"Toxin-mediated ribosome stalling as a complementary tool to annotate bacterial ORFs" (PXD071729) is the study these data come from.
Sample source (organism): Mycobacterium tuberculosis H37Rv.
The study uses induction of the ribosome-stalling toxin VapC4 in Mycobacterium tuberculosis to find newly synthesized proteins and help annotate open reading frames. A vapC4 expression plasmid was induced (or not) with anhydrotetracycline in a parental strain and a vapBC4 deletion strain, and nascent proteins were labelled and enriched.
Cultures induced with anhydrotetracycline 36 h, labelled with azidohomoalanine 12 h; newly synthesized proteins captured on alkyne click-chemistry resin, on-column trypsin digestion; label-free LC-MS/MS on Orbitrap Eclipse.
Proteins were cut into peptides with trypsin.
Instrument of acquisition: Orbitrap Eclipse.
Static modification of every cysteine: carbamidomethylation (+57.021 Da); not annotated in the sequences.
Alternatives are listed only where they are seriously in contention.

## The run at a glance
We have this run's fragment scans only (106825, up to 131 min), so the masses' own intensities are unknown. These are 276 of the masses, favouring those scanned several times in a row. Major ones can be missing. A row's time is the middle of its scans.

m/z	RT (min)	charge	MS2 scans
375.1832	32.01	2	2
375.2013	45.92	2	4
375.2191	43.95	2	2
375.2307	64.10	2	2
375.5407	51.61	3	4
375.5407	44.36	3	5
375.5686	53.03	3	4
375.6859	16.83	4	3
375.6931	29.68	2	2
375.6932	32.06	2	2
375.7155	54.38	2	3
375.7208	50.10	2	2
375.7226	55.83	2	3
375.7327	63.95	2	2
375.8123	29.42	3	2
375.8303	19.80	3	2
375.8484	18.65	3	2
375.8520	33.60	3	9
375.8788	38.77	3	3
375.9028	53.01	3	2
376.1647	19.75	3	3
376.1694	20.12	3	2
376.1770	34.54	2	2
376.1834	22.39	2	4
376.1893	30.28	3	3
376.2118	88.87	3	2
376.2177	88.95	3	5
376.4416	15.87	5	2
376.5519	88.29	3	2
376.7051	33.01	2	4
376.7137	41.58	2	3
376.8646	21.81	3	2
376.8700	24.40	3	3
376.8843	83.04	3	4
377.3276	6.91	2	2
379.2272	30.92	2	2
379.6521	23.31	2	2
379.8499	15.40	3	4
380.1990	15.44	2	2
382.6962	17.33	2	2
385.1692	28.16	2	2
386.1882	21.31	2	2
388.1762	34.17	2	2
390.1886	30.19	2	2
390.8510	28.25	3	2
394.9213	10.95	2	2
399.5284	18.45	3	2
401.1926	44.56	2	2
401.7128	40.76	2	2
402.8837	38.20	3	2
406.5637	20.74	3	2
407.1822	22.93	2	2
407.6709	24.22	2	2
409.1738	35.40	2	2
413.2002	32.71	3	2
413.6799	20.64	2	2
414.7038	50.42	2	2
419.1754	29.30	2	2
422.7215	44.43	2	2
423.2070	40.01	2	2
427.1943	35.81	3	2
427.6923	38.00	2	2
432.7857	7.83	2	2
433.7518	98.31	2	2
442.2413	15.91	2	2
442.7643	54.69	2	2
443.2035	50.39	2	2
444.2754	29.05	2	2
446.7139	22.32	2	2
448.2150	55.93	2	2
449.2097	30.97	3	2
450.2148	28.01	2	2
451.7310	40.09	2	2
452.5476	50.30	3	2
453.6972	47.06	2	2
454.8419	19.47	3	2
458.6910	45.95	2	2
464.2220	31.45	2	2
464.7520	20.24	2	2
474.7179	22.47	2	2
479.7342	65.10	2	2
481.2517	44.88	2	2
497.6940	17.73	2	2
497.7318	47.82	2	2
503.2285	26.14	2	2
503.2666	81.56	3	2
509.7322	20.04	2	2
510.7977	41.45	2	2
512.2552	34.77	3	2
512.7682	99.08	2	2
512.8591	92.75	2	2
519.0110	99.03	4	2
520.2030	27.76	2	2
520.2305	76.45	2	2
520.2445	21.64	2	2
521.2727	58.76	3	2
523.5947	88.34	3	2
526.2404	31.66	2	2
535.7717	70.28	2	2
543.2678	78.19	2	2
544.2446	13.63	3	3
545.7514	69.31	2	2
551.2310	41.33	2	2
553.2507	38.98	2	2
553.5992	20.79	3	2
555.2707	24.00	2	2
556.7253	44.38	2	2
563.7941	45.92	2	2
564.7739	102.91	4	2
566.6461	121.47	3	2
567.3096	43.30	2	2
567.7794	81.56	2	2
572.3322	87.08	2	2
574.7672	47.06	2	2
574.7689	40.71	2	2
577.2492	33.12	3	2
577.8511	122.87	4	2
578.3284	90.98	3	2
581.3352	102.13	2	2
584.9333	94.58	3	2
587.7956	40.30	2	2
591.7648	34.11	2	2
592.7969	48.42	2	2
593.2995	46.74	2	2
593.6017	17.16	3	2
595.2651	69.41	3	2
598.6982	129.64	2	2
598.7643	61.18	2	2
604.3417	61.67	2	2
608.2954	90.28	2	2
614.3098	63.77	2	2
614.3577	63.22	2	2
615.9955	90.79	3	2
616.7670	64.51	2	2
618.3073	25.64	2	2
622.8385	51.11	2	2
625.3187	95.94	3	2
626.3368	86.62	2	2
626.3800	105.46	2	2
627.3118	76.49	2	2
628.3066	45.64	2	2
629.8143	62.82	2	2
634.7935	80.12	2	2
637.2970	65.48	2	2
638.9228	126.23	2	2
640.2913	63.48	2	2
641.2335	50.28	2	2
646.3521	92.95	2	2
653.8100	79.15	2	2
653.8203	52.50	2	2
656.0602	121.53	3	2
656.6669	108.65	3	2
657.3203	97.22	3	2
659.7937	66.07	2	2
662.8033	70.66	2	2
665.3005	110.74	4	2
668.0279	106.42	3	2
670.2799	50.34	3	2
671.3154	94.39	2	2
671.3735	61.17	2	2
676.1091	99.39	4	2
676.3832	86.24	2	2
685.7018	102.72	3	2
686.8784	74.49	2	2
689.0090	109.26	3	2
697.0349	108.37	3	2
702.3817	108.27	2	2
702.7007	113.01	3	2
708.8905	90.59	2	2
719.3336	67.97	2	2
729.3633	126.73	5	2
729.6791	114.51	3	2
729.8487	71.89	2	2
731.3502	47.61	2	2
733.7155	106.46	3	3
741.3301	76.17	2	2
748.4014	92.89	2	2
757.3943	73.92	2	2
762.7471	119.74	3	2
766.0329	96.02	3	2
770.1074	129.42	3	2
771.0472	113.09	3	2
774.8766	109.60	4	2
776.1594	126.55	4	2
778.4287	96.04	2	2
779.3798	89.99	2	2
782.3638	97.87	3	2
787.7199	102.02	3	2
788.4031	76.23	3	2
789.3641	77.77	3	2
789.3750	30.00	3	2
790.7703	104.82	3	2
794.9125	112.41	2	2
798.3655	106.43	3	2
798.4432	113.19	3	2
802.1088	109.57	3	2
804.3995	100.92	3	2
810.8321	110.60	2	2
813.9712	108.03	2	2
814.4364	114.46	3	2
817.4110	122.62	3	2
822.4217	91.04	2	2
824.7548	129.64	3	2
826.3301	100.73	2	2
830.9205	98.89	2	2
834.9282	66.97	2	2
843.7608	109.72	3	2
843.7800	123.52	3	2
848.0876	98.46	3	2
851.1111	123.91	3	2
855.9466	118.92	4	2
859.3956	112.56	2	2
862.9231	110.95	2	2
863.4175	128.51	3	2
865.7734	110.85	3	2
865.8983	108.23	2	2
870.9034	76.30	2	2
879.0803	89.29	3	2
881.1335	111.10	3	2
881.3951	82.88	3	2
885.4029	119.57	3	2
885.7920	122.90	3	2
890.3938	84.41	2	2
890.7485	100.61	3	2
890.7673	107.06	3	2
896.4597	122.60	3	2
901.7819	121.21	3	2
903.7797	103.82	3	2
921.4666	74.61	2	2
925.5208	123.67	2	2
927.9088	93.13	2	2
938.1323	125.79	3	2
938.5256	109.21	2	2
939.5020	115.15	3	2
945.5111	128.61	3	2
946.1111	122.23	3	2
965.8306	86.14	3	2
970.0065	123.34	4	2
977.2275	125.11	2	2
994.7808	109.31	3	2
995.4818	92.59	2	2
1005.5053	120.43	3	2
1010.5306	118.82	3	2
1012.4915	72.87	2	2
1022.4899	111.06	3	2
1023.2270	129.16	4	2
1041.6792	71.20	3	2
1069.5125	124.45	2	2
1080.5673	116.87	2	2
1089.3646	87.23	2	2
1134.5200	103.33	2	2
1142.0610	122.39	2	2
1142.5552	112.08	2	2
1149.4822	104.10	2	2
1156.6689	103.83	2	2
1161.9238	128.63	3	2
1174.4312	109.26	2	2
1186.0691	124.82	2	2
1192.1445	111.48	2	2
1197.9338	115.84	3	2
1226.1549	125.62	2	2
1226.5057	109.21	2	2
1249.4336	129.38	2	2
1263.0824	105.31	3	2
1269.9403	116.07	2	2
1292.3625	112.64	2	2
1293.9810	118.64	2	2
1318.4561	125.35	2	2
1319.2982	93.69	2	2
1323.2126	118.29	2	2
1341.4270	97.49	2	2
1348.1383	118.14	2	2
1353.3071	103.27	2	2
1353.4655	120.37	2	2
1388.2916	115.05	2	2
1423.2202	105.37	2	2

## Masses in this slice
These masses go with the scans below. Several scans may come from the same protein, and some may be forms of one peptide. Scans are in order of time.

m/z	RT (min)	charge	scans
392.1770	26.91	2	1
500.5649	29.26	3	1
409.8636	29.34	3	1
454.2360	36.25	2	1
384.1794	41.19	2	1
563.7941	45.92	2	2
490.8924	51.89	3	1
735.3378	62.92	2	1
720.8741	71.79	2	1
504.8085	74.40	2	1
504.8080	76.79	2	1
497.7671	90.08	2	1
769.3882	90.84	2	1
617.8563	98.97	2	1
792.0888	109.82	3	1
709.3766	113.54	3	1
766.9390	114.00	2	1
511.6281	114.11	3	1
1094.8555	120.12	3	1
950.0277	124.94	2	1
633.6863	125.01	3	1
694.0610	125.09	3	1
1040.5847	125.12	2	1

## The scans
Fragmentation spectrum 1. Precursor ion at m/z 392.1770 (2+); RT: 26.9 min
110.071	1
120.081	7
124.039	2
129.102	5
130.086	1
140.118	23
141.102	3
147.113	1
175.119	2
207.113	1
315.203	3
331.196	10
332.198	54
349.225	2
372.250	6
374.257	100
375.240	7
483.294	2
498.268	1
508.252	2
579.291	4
Fragment ions: y1 at 175.119, y4 at 508.252, y5 at 579.291, imm F at 120.081
Proposed peptides: {"GM(ox)AGFER": "highly likely, 90%"}

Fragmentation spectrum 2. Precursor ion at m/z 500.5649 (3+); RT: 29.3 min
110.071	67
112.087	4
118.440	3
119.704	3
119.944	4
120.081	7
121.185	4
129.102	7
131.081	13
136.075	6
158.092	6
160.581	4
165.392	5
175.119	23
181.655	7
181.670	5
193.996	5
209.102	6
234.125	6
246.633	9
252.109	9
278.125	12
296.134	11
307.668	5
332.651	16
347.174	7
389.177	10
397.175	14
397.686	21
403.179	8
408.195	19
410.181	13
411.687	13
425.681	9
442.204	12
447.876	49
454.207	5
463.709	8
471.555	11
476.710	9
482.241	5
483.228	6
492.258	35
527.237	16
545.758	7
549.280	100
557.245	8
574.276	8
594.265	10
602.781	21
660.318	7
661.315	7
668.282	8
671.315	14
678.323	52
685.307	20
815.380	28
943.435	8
Fragment ions: y1 at 175.119, y4 at 492.258, y4++ at 246.633, y5 at 549.280, y6 at 678.323, y7 at 815.380, y7++ at 408.195, y8 at 943.435, y9++ at 545.758, y10++ at 602.781, y11++ at 671.315, y11+++ at 447.876, y12+++ at 471.555, b3 at 296.134, b4 at 410.181, b5 at 557.245, b6 at 685.307, b7++ at 411.687, y1-NH3 at 158.092, y6-H2O at 660.318, y8-NH3++ at 463.709, y10-NH3++ at 594.265, b3-H2O at 278.125, b6-NH3 at 668.282, a2 at 131.081, int AH at 209.102, int HN at 252.109, int HNFQ at 527.237, imm H at 110.071, imm R-NH3 at 112.087, imm F at 120.081, imm Y at 136.075
Proposed peptides: {"SAHNFQHEGPGYR": "almost certain, 99%"}

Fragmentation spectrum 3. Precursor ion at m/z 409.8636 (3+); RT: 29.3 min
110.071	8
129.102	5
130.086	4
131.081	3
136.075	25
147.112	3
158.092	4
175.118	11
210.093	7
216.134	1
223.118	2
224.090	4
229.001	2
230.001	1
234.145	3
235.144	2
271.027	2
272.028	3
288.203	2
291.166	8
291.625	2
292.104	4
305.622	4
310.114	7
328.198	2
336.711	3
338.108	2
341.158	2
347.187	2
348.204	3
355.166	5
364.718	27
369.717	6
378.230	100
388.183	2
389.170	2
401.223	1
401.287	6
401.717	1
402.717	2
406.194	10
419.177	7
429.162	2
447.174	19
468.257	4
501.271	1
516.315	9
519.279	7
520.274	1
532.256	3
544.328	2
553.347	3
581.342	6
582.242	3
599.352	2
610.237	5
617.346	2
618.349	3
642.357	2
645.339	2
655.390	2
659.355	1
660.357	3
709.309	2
Fragment ions: y1 at 147.112, y2 at 234.145, y3 at 291.166, y4 at 406.194, y5 at 519.279, y6 at 618.349, b3 at 310.114, b4 at 447.174, b4++ at 224.090, b5 at 610.237, b5++ at 305.622, b6 at 709.309, y1-H2O at 129.102, y1-NH3 at 130.086, y2-H2O at 216.134, y4-H2O at 388.183, y4-NH3 at 389.170, y5-H2O at 501.271, b3-H2O at 292.104, b4-H2O at 429.162, a4 at 419.177, a5 at 582.242, imm H at 110.071, imm Y at 136.075
Proposed peptides: {"HGDHYVLN(deam)GSK": "almost certain, 99%"}

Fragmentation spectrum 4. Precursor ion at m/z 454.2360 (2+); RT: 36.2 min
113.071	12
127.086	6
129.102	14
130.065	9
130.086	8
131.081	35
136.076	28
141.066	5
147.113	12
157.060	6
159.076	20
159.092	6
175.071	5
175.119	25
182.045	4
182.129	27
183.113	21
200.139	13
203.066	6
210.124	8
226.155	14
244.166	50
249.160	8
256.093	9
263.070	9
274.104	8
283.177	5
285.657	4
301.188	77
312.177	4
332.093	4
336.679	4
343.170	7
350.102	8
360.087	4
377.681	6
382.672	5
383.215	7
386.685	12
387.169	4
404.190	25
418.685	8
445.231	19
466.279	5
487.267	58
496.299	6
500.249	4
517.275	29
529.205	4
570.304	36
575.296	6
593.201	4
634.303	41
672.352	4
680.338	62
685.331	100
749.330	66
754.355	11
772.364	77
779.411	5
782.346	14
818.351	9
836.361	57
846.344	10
Fragment ions: y1 at 175.119, y3 at 404.190, y4 at 517.275, y5 at 680.338, y6 at 779.411, y4-NH3 at 500.249, b2-H2O at 210.124, a2 at 200.139, parent-H2O++ at 445.231, imm Y at 136.076
Proposed peptides: {"QVYLNDR": "almost certain, 99%"}
Likely co-fragmented peptide: ASDM(ox)WGPK [z=2] - y1 at 147.113, b2 at 159.076, y2 at 244.166, b3 at 274.104, y3 at 301.188, y4 at 487.267, y5 at 634.303, y6 at 749.330, y7 at 836.361

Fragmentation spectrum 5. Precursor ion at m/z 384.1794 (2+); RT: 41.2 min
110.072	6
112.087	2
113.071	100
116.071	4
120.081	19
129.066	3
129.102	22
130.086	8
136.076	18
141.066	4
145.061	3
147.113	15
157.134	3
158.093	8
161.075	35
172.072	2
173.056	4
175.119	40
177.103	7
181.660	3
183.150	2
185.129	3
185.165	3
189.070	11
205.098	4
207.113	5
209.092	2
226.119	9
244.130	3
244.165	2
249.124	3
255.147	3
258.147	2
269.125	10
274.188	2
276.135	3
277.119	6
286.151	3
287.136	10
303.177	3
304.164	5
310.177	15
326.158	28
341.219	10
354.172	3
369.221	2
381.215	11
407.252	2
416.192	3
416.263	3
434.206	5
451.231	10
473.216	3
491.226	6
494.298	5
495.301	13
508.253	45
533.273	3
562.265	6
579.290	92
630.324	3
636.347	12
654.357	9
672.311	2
Relative to scan 1, the neutral mass is about 16.00 Da lighter. Recurring here: that scan's y1, y4 and y5.
Fragment ions: y1 at 175.119, y2 at 304.164, y3 at 451.231, y4 at 508.253, y5 at 579.290, b2 at 189.070, y1-NH3 at 158.093, y2-H2O at 286.151, y2-NH3 at 287.136, y3-NH3 at 434.206, y4-NH3 at 491.226, y5-NH3 at 562.265, a2 at 161.075, int AG at 129.066, int GF-CO at 177.103, int GF at 205.098, int FE-CO at 249.124, int AGF at 276.135, int FE at 277.119, imm R-NH3 at 112.087, imm F at 120.081
Proposed peptides: {"GMAGFER": "almost certain, 99%"}

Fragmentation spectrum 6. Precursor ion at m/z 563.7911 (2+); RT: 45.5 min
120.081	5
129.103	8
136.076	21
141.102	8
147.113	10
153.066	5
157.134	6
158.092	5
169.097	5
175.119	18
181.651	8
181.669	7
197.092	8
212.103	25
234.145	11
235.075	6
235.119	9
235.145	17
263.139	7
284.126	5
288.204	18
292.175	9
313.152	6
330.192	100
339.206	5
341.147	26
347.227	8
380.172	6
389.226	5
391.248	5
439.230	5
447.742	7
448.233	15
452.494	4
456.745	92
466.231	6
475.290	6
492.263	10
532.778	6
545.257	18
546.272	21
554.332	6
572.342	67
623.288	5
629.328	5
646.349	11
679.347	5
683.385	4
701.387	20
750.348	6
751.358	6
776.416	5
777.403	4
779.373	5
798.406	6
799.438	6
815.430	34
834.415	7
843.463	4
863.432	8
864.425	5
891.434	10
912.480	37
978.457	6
Fragment ions: y1 at 147.113, y2 at 234.145, y3 at 347.227, y5 at 475.290, y6 at 572.342, y7 at 701.387, y8 at 815.430, y9 at 912.480, y9++ at 456.745, y10++ at 492.263, y1-H2O at 129.103, y6-H2O at 554.332, y8-NH3 at 798.406, y9-H2O++ at 447.742, y9-NH3++ at 448.233, b2-H2O at 197.092, int AP-CO at 141.102, int AP at 169.097, int PN at 212.103, int EPG at 284.126, int PGAL at 339.206, int PNE at 341.147
Proposed peptides: {"(ac)-TAPNEPGALSK": "almost certain, 99%"}

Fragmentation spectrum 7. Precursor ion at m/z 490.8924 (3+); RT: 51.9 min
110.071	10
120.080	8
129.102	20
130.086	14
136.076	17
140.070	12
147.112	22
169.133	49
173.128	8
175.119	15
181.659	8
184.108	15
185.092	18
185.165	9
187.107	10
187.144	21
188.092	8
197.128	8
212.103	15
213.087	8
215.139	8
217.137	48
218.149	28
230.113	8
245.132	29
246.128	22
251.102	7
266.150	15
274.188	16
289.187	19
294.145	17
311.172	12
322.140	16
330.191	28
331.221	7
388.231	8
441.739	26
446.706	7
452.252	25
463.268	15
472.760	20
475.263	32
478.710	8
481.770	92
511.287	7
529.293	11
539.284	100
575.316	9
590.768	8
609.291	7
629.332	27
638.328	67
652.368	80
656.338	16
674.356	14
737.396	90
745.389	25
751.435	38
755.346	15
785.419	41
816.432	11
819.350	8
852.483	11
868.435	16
Fragment ions: y1 at 175.119, y7 at 819.350, y8++ at 478.710, y7-CH4SO at 755.346, y8-CH4SO++ at 446.706, y10-NH3++ at 590.768, a2 at 246.128, imm H at 110.071, imm Y at 136.076
Proposed peptides: {"CLQLHGGYGYM(ox)R": "highly likely, 90%"}
Likely co-fragmented peptide: QTVLSYAAK [z=2] - y1 at 147.112, y2 at 218.149, b2 at 230.113, y3 at 289.187, y4 at 452.252, y5 at 539.284, y6 at 652.368, y7 at 751.435, y8 at 852.483

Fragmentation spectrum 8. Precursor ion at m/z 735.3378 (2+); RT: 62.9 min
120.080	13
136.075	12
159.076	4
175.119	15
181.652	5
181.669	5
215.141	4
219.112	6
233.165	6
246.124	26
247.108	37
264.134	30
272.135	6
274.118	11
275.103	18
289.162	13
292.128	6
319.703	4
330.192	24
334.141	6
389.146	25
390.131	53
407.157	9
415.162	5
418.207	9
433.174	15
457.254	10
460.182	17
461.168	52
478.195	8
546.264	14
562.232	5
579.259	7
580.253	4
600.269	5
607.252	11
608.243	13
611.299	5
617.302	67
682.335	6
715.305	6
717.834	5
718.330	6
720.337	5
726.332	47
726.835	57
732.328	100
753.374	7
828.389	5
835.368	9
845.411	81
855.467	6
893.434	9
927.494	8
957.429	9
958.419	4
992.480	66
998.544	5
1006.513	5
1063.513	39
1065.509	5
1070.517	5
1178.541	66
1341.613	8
Fragment ions: y1 at 175.119, y2 at 289.162, y3 at 418.207, y4 at 546.264, y5 at 617.302, y6 at 732.328, y7 at 845.411, y8 at 992.480, y9 at 1063.513, y10 at 1178.541, y11 at 1341.613, b2 at 292.128, b3 at 407.157, b4 at 478.195, y2-NH3 at 272.135, y5-NH3 at 600.269, y6-NH3 at 715.305, y7-NH3 at 828.389, b2-H2O at 274.118, b2-NH3 at 275.103, b3-H2O at 389.146, b3-NH3 at 390.131, b4-H2O at 460.182, b4-NH3 at 461.168, b5-H2O at 607.252, b5-NH3 at 608.243, b6-H2O at 720.337, b7-H2O at 835.368, a2 at 264.134, parent-H2O++ at 726.332, int AF at 219.112, int DAF at 334.141, imm F at 120.080, imm Y at 136.075, parent-H2O++ 13C at 726.835
Proposed peptides: {"QYDAFIDAQENR": "almost certain, 99%"}

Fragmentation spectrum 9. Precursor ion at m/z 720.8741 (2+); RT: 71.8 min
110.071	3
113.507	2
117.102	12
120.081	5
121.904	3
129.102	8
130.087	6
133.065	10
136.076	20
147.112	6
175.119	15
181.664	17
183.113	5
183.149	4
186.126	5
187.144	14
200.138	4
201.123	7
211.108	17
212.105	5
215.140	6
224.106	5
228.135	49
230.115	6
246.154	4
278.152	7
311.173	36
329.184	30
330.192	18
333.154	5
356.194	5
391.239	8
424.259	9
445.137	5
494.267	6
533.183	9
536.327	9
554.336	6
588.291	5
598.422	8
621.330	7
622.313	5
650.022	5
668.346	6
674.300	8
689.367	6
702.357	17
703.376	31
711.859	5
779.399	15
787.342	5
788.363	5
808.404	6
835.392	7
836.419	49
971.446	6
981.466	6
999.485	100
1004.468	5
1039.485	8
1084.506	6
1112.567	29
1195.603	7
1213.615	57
Fragment ions: y1 at 147.112, y2 at 278.152, y3 at 391.239, y5 at 621.330, y7 at 779.399, y8 at 836.419, y9 at 999.485, y10 at 1112.567, y11 at 1213.615, b2 at 228.135, b3 at 329.184, y1-H2O at 129.102, y1-NH3 at 130.087, y9-H2O at 981.466, y11-H2O at 1195.603, b2-NH3 at 211.108, b3-H2O at 311.173, b4-H2O at 424.259, a2 at 200.138, int TI-CO at 187.144, int QT-H2O at 212.105, int TI at 215.140, int QT at 230.115, imm Y at 136.076
Proposed peptides: {"VQTIYGGTTEIMK": "almost certain, 99%"}

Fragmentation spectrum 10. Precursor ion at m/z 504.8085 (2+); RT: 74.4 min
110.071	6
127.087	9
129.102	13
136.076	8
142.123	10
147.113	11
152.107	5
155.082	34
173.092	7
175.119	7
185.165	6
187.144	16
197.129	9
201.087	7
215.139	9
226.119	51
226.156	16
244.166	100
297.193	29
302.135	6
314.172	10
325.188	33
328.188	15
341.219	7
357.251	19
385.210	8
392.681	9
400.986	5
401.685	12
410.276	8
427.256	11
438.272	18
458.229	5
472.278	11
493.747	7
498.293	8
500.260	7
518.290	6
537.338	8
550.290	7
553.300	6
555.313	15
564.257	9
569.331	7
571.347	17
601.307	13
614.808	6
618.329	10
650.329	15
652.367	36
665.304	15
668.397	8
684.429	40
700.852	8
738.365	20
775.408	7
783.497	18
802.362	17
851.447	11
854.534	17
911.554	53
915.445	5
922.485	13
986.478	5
Fragment ions: y1 at 147.113, y2 at 244.166, y3 at 357.251, y4 at 472.278, y5 at 571.347, y6 at 684.429, y7 at 783.497, y8 at 854.534, y9 at 911.554, b2 at 155.082, b3 at 226.119, b4 at 325.188, b5 at 438.272, b6 at 537.338, b7 at 652.367, y1-H2O at 129.102, y2-H2O at 226.156, a2 at 127.087, a4 at 297.193, a5 at 410.276, int LVD at 328.188, int GAVL at 341.219, int VLVD at 427.256
Proposed peptides: {"PGAVLVDIPK": "highly likely, 90%", "GRARNPIPK": "less likely, 5%"}
More than one peptide fits the precursor and some of the fragments.
Likely co-fragmented peptide: LTAEIALHTGM(ox)ANR [z=3] - y1 at 175.119, b2 at 215.139, y5 at 564.257, y6 at 665.304, y7 at 802.362, y8 at 915.445

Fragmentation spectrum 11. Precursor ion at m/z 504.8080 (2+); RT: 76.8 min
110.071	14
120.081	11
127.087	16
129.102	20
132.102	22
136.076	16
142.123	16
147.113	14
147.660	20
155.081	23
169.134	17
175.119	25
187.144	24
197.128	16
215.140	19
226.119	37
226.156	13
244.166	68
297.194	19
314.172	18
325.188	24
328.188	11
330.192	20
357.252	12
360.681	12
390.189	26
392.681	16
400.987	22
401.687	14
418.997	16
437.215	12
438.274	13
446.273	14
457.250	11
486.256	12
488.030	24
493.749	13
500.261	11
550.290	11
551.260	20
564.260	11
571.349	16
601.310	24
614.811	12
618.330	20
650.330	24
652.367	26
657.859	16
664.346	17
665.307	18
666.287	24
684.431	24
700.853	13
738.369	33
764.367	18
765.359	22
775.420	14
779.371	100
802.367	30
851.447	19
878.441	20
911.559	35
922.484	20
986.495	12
The same precursor as scan 10, but 2 min later. The peaks in common include scan 10's b5, b7, y1, y2, y3, y5, y6 and y9.
Fragment ions: y1 at 147.113, y2 at 244.166, y3 at 357.252, y5 at 571.349, y6 at 684.431, y9 at 911.559, b2 at 155.081, b3 at 226.119, b4 at 325.188, b5 at 438.274, b7 at 652.367, y1-H2O at 129.102, y2-H2O at 226.156, a2 at 127.087, a4 at 297.194, int LVD at 328.188
Proposed peptides: {"PGAVLVDIPK": "highly likely, 90%"}

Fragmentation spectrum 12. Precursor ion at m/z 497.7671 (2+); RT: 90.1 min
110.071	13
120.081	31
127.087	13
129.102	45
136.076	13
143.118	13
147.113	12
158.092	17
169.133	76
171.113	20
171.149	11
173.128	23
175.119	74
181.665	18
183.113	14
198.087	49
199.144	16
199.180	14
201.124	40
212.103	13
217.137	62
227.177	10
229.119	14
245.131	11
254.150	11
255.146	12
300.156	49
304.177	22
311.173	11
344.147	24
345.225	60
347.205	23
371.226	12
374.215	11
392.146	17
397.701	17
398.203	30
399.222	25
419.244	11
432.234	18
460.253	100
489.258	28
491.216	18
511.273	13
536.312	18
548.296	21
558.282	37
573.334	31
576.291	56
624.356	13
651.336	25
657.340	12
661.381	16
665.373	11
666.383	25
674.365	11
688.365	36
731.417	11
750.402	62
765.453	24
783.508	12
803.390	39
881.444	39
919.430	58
Fragment ions: y1 at 147.113, y4 at 536.312, y5 at 651.336, y6 at 750.402, y7 at 881.444, b2 at 245.131, y1-H2O at 129.102, a2 at 217.137, parent-NH3++ at 489.258, imm F at 120.081
Proposed peptides: {"IMVDEFIK": "almost certain, 99%"}
Likely co-fragmented peptide: RFQGSLDDLDAVR [z=3] - y1 at 175.119, b2 at 304.177, y3 at 345.225, b3 at 432.234, y4 at 460.253, y5 at 573.334, b5 at 576.291, y6 at 688.365, y7 at 803.390, b8 at 919.430

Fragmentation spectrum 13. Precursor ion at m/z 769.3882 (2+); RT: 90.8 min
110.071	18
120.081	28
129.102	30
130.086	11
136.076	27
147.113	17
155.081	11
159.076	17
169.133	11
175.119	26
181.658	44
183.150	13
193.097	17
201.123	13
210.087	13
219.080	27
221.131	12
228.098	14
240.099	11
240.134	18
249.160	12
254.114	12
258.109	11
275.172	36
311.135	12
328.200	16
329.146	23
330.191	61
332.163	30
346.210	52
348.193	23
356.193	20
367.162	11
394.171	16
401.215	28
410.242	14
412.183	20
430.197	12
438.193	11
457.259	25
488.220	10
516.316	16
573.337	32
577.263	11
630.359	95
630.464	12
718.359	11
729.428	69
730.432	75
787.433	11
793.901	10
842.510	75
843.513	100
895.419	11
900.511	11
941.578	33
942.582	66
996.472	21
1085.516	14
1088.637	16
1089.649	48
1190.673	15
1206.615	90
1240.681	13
Fragment ions: y1 at 175.119, y8 at 895.419, y9 at 996.472, y11 at 1206.615, b2 at 219.080, b3 at 332.163, b2-CH4SO at 155.081, imm Y at 136.076
Proposed peptides: {"M(ox)ALPLTGYLNSEGR": "highly likely, 90%"}
Likely co-fragmented peptide: ASSTTFVIVGGGLAGAK [z=2] - y1 at 147.113, b2 at 159.076, y3 at 275.172, y4 at 346.210, y6 at 516.316, y7 at 573.337, y8 at 630.359, y9 at 729.428, y10 at 842.510, y11 at 941.578

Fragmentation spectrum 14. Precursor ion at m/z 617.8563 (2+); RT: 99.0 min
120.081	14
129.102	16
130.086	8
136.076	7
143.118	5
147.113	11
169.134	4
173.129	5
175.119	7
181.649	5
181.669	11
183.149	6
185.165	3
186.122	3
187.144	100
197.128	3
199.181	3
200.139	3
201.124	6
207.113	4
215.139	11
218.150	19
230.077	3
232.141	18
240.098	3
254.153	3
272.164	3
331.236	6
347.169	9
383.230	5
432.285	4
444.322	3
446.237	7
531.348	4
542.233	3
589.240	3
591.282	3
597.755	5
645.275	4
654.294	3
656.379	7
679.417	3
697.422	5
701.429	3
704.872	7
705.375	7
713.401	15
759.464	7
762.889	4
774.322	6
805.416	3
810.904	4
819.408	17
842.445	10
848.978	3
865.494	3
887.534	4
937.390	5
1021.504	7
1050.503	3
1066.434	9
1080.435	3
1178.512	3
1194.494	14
Fragment ions: y1 at 147.113, y4 at 432.285, y5 at 531.348, y7 at 759.464, y8 at 887.534, b2 at 201.124, b5 at 591.282, y1-H2O at 129.102, y1-NH3 at 130.086, a2 at 173.129, imm F at 120.081
Proposed peptides: {"LSFQDIVIATK": "highly likely, 90%"}

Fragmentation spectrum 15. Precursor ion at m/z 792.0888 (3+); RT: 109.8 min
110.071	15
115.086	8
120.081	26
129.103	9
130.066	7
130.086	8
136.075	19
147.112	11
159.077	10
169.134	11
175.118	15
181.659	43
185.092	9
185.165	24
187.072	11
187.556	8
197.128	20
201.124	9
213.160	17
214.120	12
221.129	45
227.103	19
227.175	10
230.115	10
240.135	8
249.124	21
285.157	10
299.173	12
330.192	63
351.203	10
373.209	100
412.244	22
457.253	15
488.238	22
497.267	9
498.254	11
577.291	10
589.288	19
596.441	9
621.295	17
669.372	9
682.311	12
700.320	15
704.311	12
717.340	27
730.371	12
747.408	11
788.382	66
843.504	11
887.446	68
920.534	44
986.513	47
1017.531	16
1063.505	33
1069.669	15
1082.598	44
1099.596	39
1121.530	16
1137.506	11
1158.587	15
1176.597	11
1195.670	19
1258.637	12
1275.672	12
Fragment ions: y1 at 147.112, y3 at 373.209, y4 at 488.238, y5 at 589.288, y6 at 717.340, y7 at 788.382, y8 at 887.446, y9 at 986.513, y10 at 1099.596, b2 at 249.124, b5 at 577.291, b7 at 747.408, b10 at 1063.505, b11 at 1176.597, b12 at 1275.672, y1-H2O at 129.103, y1-NH3 at 130.086, y2-NH3++ at 130.066, y6-NH3 at 700.320, b7-NH3 at 730.371, b11-H2O at 1158.587, b12-NH3 at 1258.637, a2 at 221.129, int LV-CO at 185.165, int LV at 213.160, int PE at 227.103, int QT at 230.115, int NGI at 285.157, int VAQ at 299.173, imm F at 120.081
Proposed peptides: {"TFITNGINSDLVIVVAQTDPEK": "almost certain, 99%"}

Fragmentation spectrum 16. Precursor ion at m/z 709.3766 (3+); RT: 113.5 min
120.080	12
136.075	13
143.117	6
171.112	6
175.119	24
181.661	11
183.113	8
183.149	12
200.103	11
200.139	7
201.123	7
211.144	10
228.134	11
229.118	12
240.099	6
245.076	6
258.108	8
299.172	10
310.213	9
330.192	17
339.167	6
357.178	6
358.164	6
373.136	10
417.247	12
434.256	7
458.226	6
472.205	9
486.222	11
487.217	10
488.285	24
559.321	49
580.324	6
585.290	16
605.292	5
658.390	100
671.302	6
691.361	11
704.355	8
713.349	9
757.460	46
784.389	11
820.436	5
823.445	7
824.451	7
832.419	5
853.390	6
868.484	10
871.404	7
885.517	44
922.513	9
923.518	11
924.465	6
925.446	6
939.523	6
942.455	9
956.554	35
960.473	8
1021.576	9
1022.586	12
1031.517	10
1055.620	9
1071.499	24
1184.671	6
Fragment ions: y1 at 175.119, y3 at 417.247, y4 at 488.285, y5 at 559.321, y6 at 658.390, y7 at 757.460, y8 at 885.517, y9 at 956.554, y10 at 1055.620, y11 at 1184.671, b2 at 229.118, b3 at 358.164, b4 at 486.222, b5 at 585.290, b6 at 713.349, b7 at 784.389, b9 at 942.455, b10 at 1071.499, y8-NH3 at 868.484, y8-H2O++ at 434.256, y9-NH3 at 939.523, a2 at 201.123, a4 at 458.226, int VA-CO at 143.117, int VA at 171.112, int QA at 200.103, int QV-CO at 200.139, int QV at 228.134, int EQ-H2O at 240.099, int DE at 245.076, int EQ at 258.108, int VQA at 299.172, int EQV-H2O at 339.167, int EQV at 357.178, int DEQ at 373.136, int DEQV at 472.205
Proposed peptides: {"IDEQVQASAEVAQVVAALER": "almost certain, 99%"}

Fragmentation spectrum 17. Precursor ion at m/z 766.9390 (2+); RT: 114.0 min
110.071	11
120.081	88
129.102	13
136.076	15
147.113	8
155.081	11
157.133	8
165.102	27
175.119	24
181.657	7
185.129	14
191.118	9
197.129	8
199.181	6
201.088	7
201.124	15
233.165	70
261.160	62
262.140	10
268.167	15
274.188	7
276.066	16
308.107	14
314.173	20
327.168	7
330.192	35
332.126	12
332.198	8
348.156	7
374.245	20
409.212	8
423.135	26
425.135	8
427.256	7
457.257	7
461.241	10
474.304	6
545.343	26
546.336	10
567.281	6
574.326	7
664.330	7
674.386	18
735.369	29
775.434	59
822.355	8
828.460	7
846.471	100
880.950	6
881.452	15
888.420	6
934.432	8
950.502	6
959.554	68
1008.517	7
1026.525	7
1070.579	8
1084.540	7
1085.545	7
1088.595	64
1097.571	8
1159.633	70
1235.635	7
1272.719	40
Fragment ions: y1 at 175.119, y2 at 274.188, y4 at 474.304, y5 at 545.343, y6 at 674.386, y7 at 775.434, y8 at 846.471, y9 at 959.554, y10 at 1088.595, y11 at 1159.633, y12 at 1272.719, b2 at 261.160, b3 at 374.245, b5 at 574.326, y8-H2O at 828.460, y10-H2O at 1070.579, a2 at 233.165, int LA-CO at 157.133, int LA at 185.129, int AE at 201.088, int TV at 201.124, int LAE at 314.173, int LLAE at 427.256, imm F at 120.081
Proposed peptides: {"FLLAELATEATVVR": "almost certain, 99%"}
Likely co-fragmented peptide: FCDLPGIMQHFTIPASAFDK [z=3] - y1 at 147.113, y2 at 262.140, b2 at 308.107, y3 at 409.212, b3 at 423.135, y5 at 567.281, y7 at 735.369

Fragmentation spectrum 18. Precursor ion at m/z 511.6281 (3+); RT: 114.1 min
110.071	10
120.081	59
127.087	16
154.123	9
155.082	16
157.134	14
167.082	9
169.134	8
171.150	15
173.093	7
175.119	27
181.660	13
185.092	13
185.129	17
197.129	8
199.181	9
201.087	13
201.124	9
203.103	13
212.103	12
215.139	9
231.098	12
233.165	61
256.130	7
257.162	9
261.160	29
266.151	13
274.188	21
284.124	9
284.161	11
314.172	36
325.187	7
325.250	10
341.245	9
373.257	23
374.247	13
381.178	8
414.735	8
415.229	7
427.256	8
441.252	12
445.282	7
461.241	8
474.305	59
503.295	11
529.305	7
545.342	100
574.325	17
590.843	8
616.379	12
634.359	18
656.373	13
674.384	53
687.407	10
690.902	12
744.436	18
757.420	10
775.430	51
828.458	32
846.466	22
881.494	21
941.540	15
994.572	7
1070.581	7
Same neutral mass as scan 17, in a different charge state and at about the same time. Shared peaks include scan 17's b5, y1, y2, y4, y5, y6, y7 and y8.
Fragment ions: y1 at 175.119, y2 at 274.188, y3 at 373.257, y4 at 474.305, y5 at 545.342, y6 at 674.384, y7 at 775.430, y8 at 846.466, b2 at 261.160, b3 at 374.247, b4 at 445.282, b5 at 574.325, b6 at 687.407, y2-NH3 at 257.162, y6-H2O at 656.373, y7-H2O at 757.420, y8-H2O at 828.458, y8-H2O++ at 414.735, y8-NH3++ at 415.229, y9-H2O at 941.540, y10-H2O at 1070.581, a2 at 233.165, int LA-CO at 157.134, int AT at 173.093, int LA at 185.129, int AE at 201.087, int TV at 201.124, int TE-CO at 203.103, int TE at 231.098, int LAE at 314.172, int LLAE at 427.256, imm F at 120.081
Proposed peptides: {"FLLAELATEATVVR": "almost certain, 99%"}
Likely co-fragmented peptide: GPLSSVIHQLTGGLR [z=3] - b2 at 155.082, y5 at 503.295, y6 at 616.379, y7 at 744.436, y8 at 881.494

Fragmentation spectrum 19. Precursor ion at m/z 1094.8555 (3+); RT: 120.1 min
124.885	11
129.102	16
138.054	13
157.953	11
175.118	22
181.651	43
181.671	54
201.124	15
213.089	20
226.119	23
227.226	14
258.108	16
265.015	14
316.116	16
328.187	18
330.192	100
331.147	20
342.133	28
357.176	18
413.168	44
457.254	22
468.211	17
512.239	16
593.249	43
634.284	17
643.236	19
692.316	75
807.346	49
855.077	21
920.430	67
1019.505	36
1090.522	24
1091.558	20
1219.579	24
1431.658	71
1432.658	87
Fragment ions: y1 at 175.118, y6 at 593.249, y7 at 692.316, y8 at 807.346, y9 at 920.430, y10 at 1019.505, y11 at 1090.522, y12 at 1219.579, y14 at 1431.658, b4 at 357.176, b5-H2O at 468.211, a2 at 201.124, int PD at 213.089, int QP at 226.119, int GAE at 258.108, int DEA at 316.116, int LVD at 328.187, int LCG at 331.147, int PDE at 342.133, int PDEA at 413.168, int PDEAV at 512.239, y14 13C at 1432.658
Proposed peptides: {"EVGAEFVGYLVDLCGLQPDEAVLDVGCGSGR isolated at M+1": "highly likely, 90%"}

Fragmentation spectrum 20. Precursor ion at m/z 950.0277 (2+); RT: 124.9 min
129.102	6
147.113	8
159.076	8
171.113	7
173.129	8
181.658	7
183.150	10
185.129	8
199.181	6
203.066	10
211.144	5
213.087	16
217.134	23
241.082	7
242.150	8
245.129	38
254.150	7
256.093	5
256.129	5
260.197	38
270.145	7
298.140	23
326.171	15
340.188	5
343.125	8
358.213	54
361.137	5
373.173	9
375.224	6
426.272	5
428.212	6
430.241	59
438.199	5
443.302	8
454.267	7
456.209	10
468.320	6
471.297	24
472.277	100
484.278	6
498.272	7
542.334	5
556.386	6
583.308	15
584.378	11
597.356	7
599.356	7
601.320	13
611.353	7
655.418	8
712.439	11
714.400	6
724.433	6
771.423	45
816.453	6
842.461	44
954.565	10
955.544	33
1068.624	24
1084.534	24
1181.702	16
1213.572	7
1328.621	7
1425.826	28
Fragment ions: y1 at 147.113, y2 at 260.197, y3 at 375.224, y4 at 472.277, y5 at 601.320, y6 at 714.400, y7 at 771.423, y8 at 842.461, y9 at 955.544, y10 at 1068.624, y11 at 1181.702, y13 at 1425.826, b2 at 203.066, b4 at 373.173, y1-H2O at 129.102, y4-H2O at 454.267, y5-H2O at 583.308, b3-H2O at 298.140, b5-H2O at 456.209, int GT at 159.076, int IG at 171.113, int LA at 185.129, int PD at 213.087, int PF-CO at 217.134, int LAG at 242.150, int PF at 245.129, int GTP at 256.129, int PDL at 326.171, int LEP at 340.188, int PFL at 358.213, int PFLL at 471.297, int PFLLL at 584.378, int PFLLLA at 655.418
Proposed peptides: {"DSIGTPFLLLAGLEPDLK": "almost certain, 99%"}

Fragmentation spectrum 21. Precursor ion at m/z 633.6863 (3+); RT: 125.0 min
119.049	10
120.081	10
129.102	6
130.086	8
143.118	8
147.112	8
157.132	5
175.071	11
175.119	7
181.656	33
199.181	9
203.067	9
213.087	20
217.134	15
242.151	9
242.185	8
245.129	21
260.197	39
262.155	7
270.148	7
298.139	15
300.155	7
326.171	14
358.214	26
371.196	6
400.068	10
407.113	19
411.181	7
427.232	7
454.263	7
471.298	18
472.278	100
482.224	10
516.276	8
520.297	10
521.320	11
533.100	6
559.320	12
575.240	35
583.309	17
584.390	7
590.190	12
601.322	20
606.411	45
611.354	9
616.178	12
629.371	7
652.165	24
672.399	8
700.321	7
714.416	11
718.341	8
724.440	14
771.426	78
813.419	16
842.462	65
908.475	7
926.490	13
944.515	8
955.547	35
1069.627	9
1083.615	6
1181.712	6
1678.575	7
Same neutral mass as scan 20, in a different charge state and at about the same time. The peaks in common include scan 20's y1, y2, y4, y5, y7, y8, y9 and y11.
Fragment ions: y1 at 147.112, y2 at 260.197, y4 at 472.278, y5 at 601.322, y7 at 771.426, y8 at 842.462, y9 at 955.547, y11 at 1181.712, b2 at 203.067, b7 at 718.341, b9 at 944.515, y1-H2O at 129.102, y1-NH3 at 130.086, y2-H2O at 242.185, y4-H2O at 454.263, y5-H2O at 583.309, b3-H2O at 298.139, b8-H2O at 813.419, b9-H2O at 926.490, a2 at 175.071, int PD at 213.087, int PF-CO at 217.134, int LAG at 242.151, int PF at 245.129, int GLE at 300.155, int PDL at 326.171, int PFL at 358.214, int AGLE at 371.196, int PFLL at 471.298, imm F at 120.081
Proposed peptides: {"DSIGTPFLLLAGLEPDLK": "almost certain, 99%"}

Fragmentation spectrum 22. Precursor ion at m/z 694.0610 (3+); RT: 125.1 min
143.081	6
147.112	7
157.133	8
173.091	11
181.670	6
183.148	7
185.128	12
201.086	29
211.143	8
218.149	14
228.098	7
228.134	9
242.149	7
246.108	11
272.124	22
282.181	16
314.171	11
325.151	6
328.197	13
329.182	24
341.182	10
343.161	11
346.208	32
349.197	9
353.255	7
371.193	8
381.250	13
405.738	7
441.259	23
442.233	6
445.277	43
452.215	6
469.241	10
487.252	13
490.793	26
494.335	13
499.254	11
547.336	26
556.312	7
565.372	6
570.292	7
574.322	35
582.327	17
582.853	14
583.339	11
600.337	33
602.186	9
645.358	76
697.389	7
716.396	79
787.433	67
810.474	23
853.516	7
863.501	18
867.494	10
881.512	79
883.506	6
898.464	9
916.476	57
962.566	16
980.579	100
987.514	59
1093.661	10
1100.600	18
Fragment ions: y1 at 147.112, y2 at 218.149, y3 at 346.208, y4 at 445.277, y5 at 574.322, y6 at 645.358, y7 at 716.396, y8 at 787.433, y9 at 916.476, y10 at 987.514, y11 at 1100.600, b3 at 246.108, b5 at 487.252, b6 at 600.337, b7 at 697.389, b8 at 810.474, b9 at 881.512, b10 at 980.579, b11 at 1093.661, y3-H2O at 328.197, y3-NH3 at 329.182, y5-H2O at 556.312, y9-H2O at 898.464, b3-H2O at 228.098, b4-H2O at 341.182, b5-H2O at 469.241, b6-H2O at 582.327, b9-H2O at 863.501, b10-H2O at 962.566, a9 at 853.516, int AA at 143.081, int LA-CO at 157.133, int AE-CO at 173.091, int LP-CO at 183.148, int LA at 185.128, int AE at 201.086, int LP at 211.143, int VQ at 228.134, int LQ at 242.149, int AEA at 272.124, int PLA at 282.181, int LAE at 314.171, int AEAA at 343.161, int AAEV at 371.193, int PLAV at 381.250, int PLAVL at 494.335, int PLAVLA at 565.372
Proposed peptides: {"TGSLQLPLAVLAEAAAEVQAK": "almost certain, 99%"}

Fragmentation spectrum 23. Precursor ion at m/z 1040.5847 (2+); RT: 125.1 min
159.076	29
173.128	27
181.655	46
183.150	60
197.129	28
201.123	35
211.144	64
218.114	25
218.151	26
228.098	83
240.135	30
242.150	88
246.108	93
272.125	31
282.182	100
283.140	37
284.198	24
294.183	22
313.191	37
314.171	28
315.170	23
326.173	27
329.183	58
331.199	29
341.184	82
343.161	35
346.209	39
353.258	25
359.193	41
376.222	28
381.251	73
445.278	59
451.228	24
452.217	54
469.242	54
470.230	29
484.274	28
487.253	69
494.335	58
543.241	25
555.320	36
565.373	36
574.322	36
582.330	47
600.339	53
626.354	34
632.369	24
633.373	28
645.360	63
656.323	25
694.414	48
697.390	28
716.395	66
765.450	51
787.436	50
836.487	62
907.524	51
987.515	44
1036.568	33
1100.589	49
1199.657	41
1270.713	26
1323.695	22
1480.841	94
Same neutral mass as scan 22, in a different charge state and at about the same time. Recurring here: scan 22's y3, y4, y5, y6, y7, y8, y10 and y11.
Fragment ions: y2 at 218.151, y3 at 346.209, y4 at 445.278, y5 at 574.322, y6 at 645.360, y7 at 716.395, y8 at 787.436, y10 at 987.515, y11 at 1100.589, y12 at 1199.657, y13 at 1270.713, y15 at 1480.841, b2 at 159.076, b3 at 246.108, b4 at 359.193, b5 at 487.253, b6 at 600.339, b7 at 697.390, y2-NH3 at 201.123, y3-NH3 at 329.183, b3-H2O at 228.098, b4-H2O at 341.184, b5-H2O at 469.242, b5-NH3 at 470.230, b6-H2O at 582.330, a3 at 218.114, a4 at 331.199, int LP-CO at 183.150, int LP at 211.144, int LQ at 242.150, int AEA at 272.125, int PLA at 282.182, int LAV at 284.198, int LAE at 314.171, int AEAA at 343.161, int PLAV at 381.251, int PLAVL at 494.335, int PLAVLA at 565.373
Proposed peptides: {"TGSLQLPLAVLAEAAAEVQAK": "almost certain, 99%"}

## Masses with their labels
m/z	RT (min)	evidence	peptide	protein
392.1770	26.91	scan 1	GM(ox)AGFER	fadE20
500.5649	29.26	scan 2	SAHNFQHEGPGYR	Rv1498c (or a close relative)
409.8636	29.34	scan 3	HGDHYVLN(deam)GSK	fadE20
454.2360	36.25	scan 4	QVYLNDR	fadE20
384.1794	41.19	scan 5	GMAGFER	fadE20
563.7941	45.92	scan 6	(ac)-TAPNEPGALSK	Rv0007
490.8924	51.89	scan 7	CLQLHGGYGYM(ox)R	fadE20
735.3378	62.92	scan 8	QYDAFIDAQENR	Conserved alanine and leucine rich protein (I6YA29)
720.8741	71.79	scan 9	VQTIYGGTTEIMK	fadE20
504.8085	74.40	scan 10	PGAVLVDIPK	ilvB1
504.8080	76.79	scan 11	PGAVLVDIPK	ilvB1
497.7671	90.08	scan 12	IMVDEFIK	fadE20
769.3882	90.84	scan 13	M(ox)ALPLTGYLNSEGR	Rv1498c (or a close relative)
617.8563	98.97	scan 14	LSFQDIVIATK	Rv1498c (or a close relative)
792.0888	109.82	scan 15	TFITNGINSDLVIVVAQTDPEK	fadE20
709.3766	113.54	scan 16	IDEQVQASAEVAQVVAALER	Conserved alanine and leucine rich protein (I6YA29)
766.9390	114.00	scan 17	FLLAELATEATVVR	fadE20
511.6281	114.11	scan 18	FLLAELATEATVVR	fadE20
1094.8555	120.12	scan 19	EVGAEFVGYLVDLCGLQPDEAVLDVGCGSGR isolated at M+1	Rv1498c (or a close relative)
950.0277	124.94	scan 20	DSIGTPFLLLAGLEPDLK	Conserved alanine and leucine rich protein (I6YA29)
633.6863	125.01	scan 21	DSIGTPFLLLAGLEPDLK	Conserved alanine and leucine rich protein (I6YA29)
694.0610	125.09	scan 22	TGSLQLPLAVLAEAAAEVQAK	Conserved alanine and leucine rich protein (I6YA29)
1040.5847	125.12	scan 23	TGSLQLPLAVLAEAAAEVQAK	Conserved alanine and leucine rich protein (I6YA29)

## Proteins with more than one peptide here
- Scans 1, 3, 4, 5, 7, 9, 12, 15, 17 and 18: 8 peptides of Probable acyl-CoA dehydrogenase FadE20 (fadE20, O33229). These scans cover residues 151-183, 196-202, 290-311, 334-352 and 365-377 of its 386 residues.
- Scans 2, 13, 14 and 19: 4 peptides of Uncharacterised methyltransferase Rv1498c (Rv1498c, P9WLW9). These scans cover residues 44-88, 199-211 and 256-266 of its 269 residues. Each could also come from a close relative.
- Scans 8, 16, 20, 21, 22 and 23: 4 peptides of Conserved alanine and leucine rich protein (Rv2714, I6YA29). These scans cover residues 110-127 and 236-288 of its 324 residues.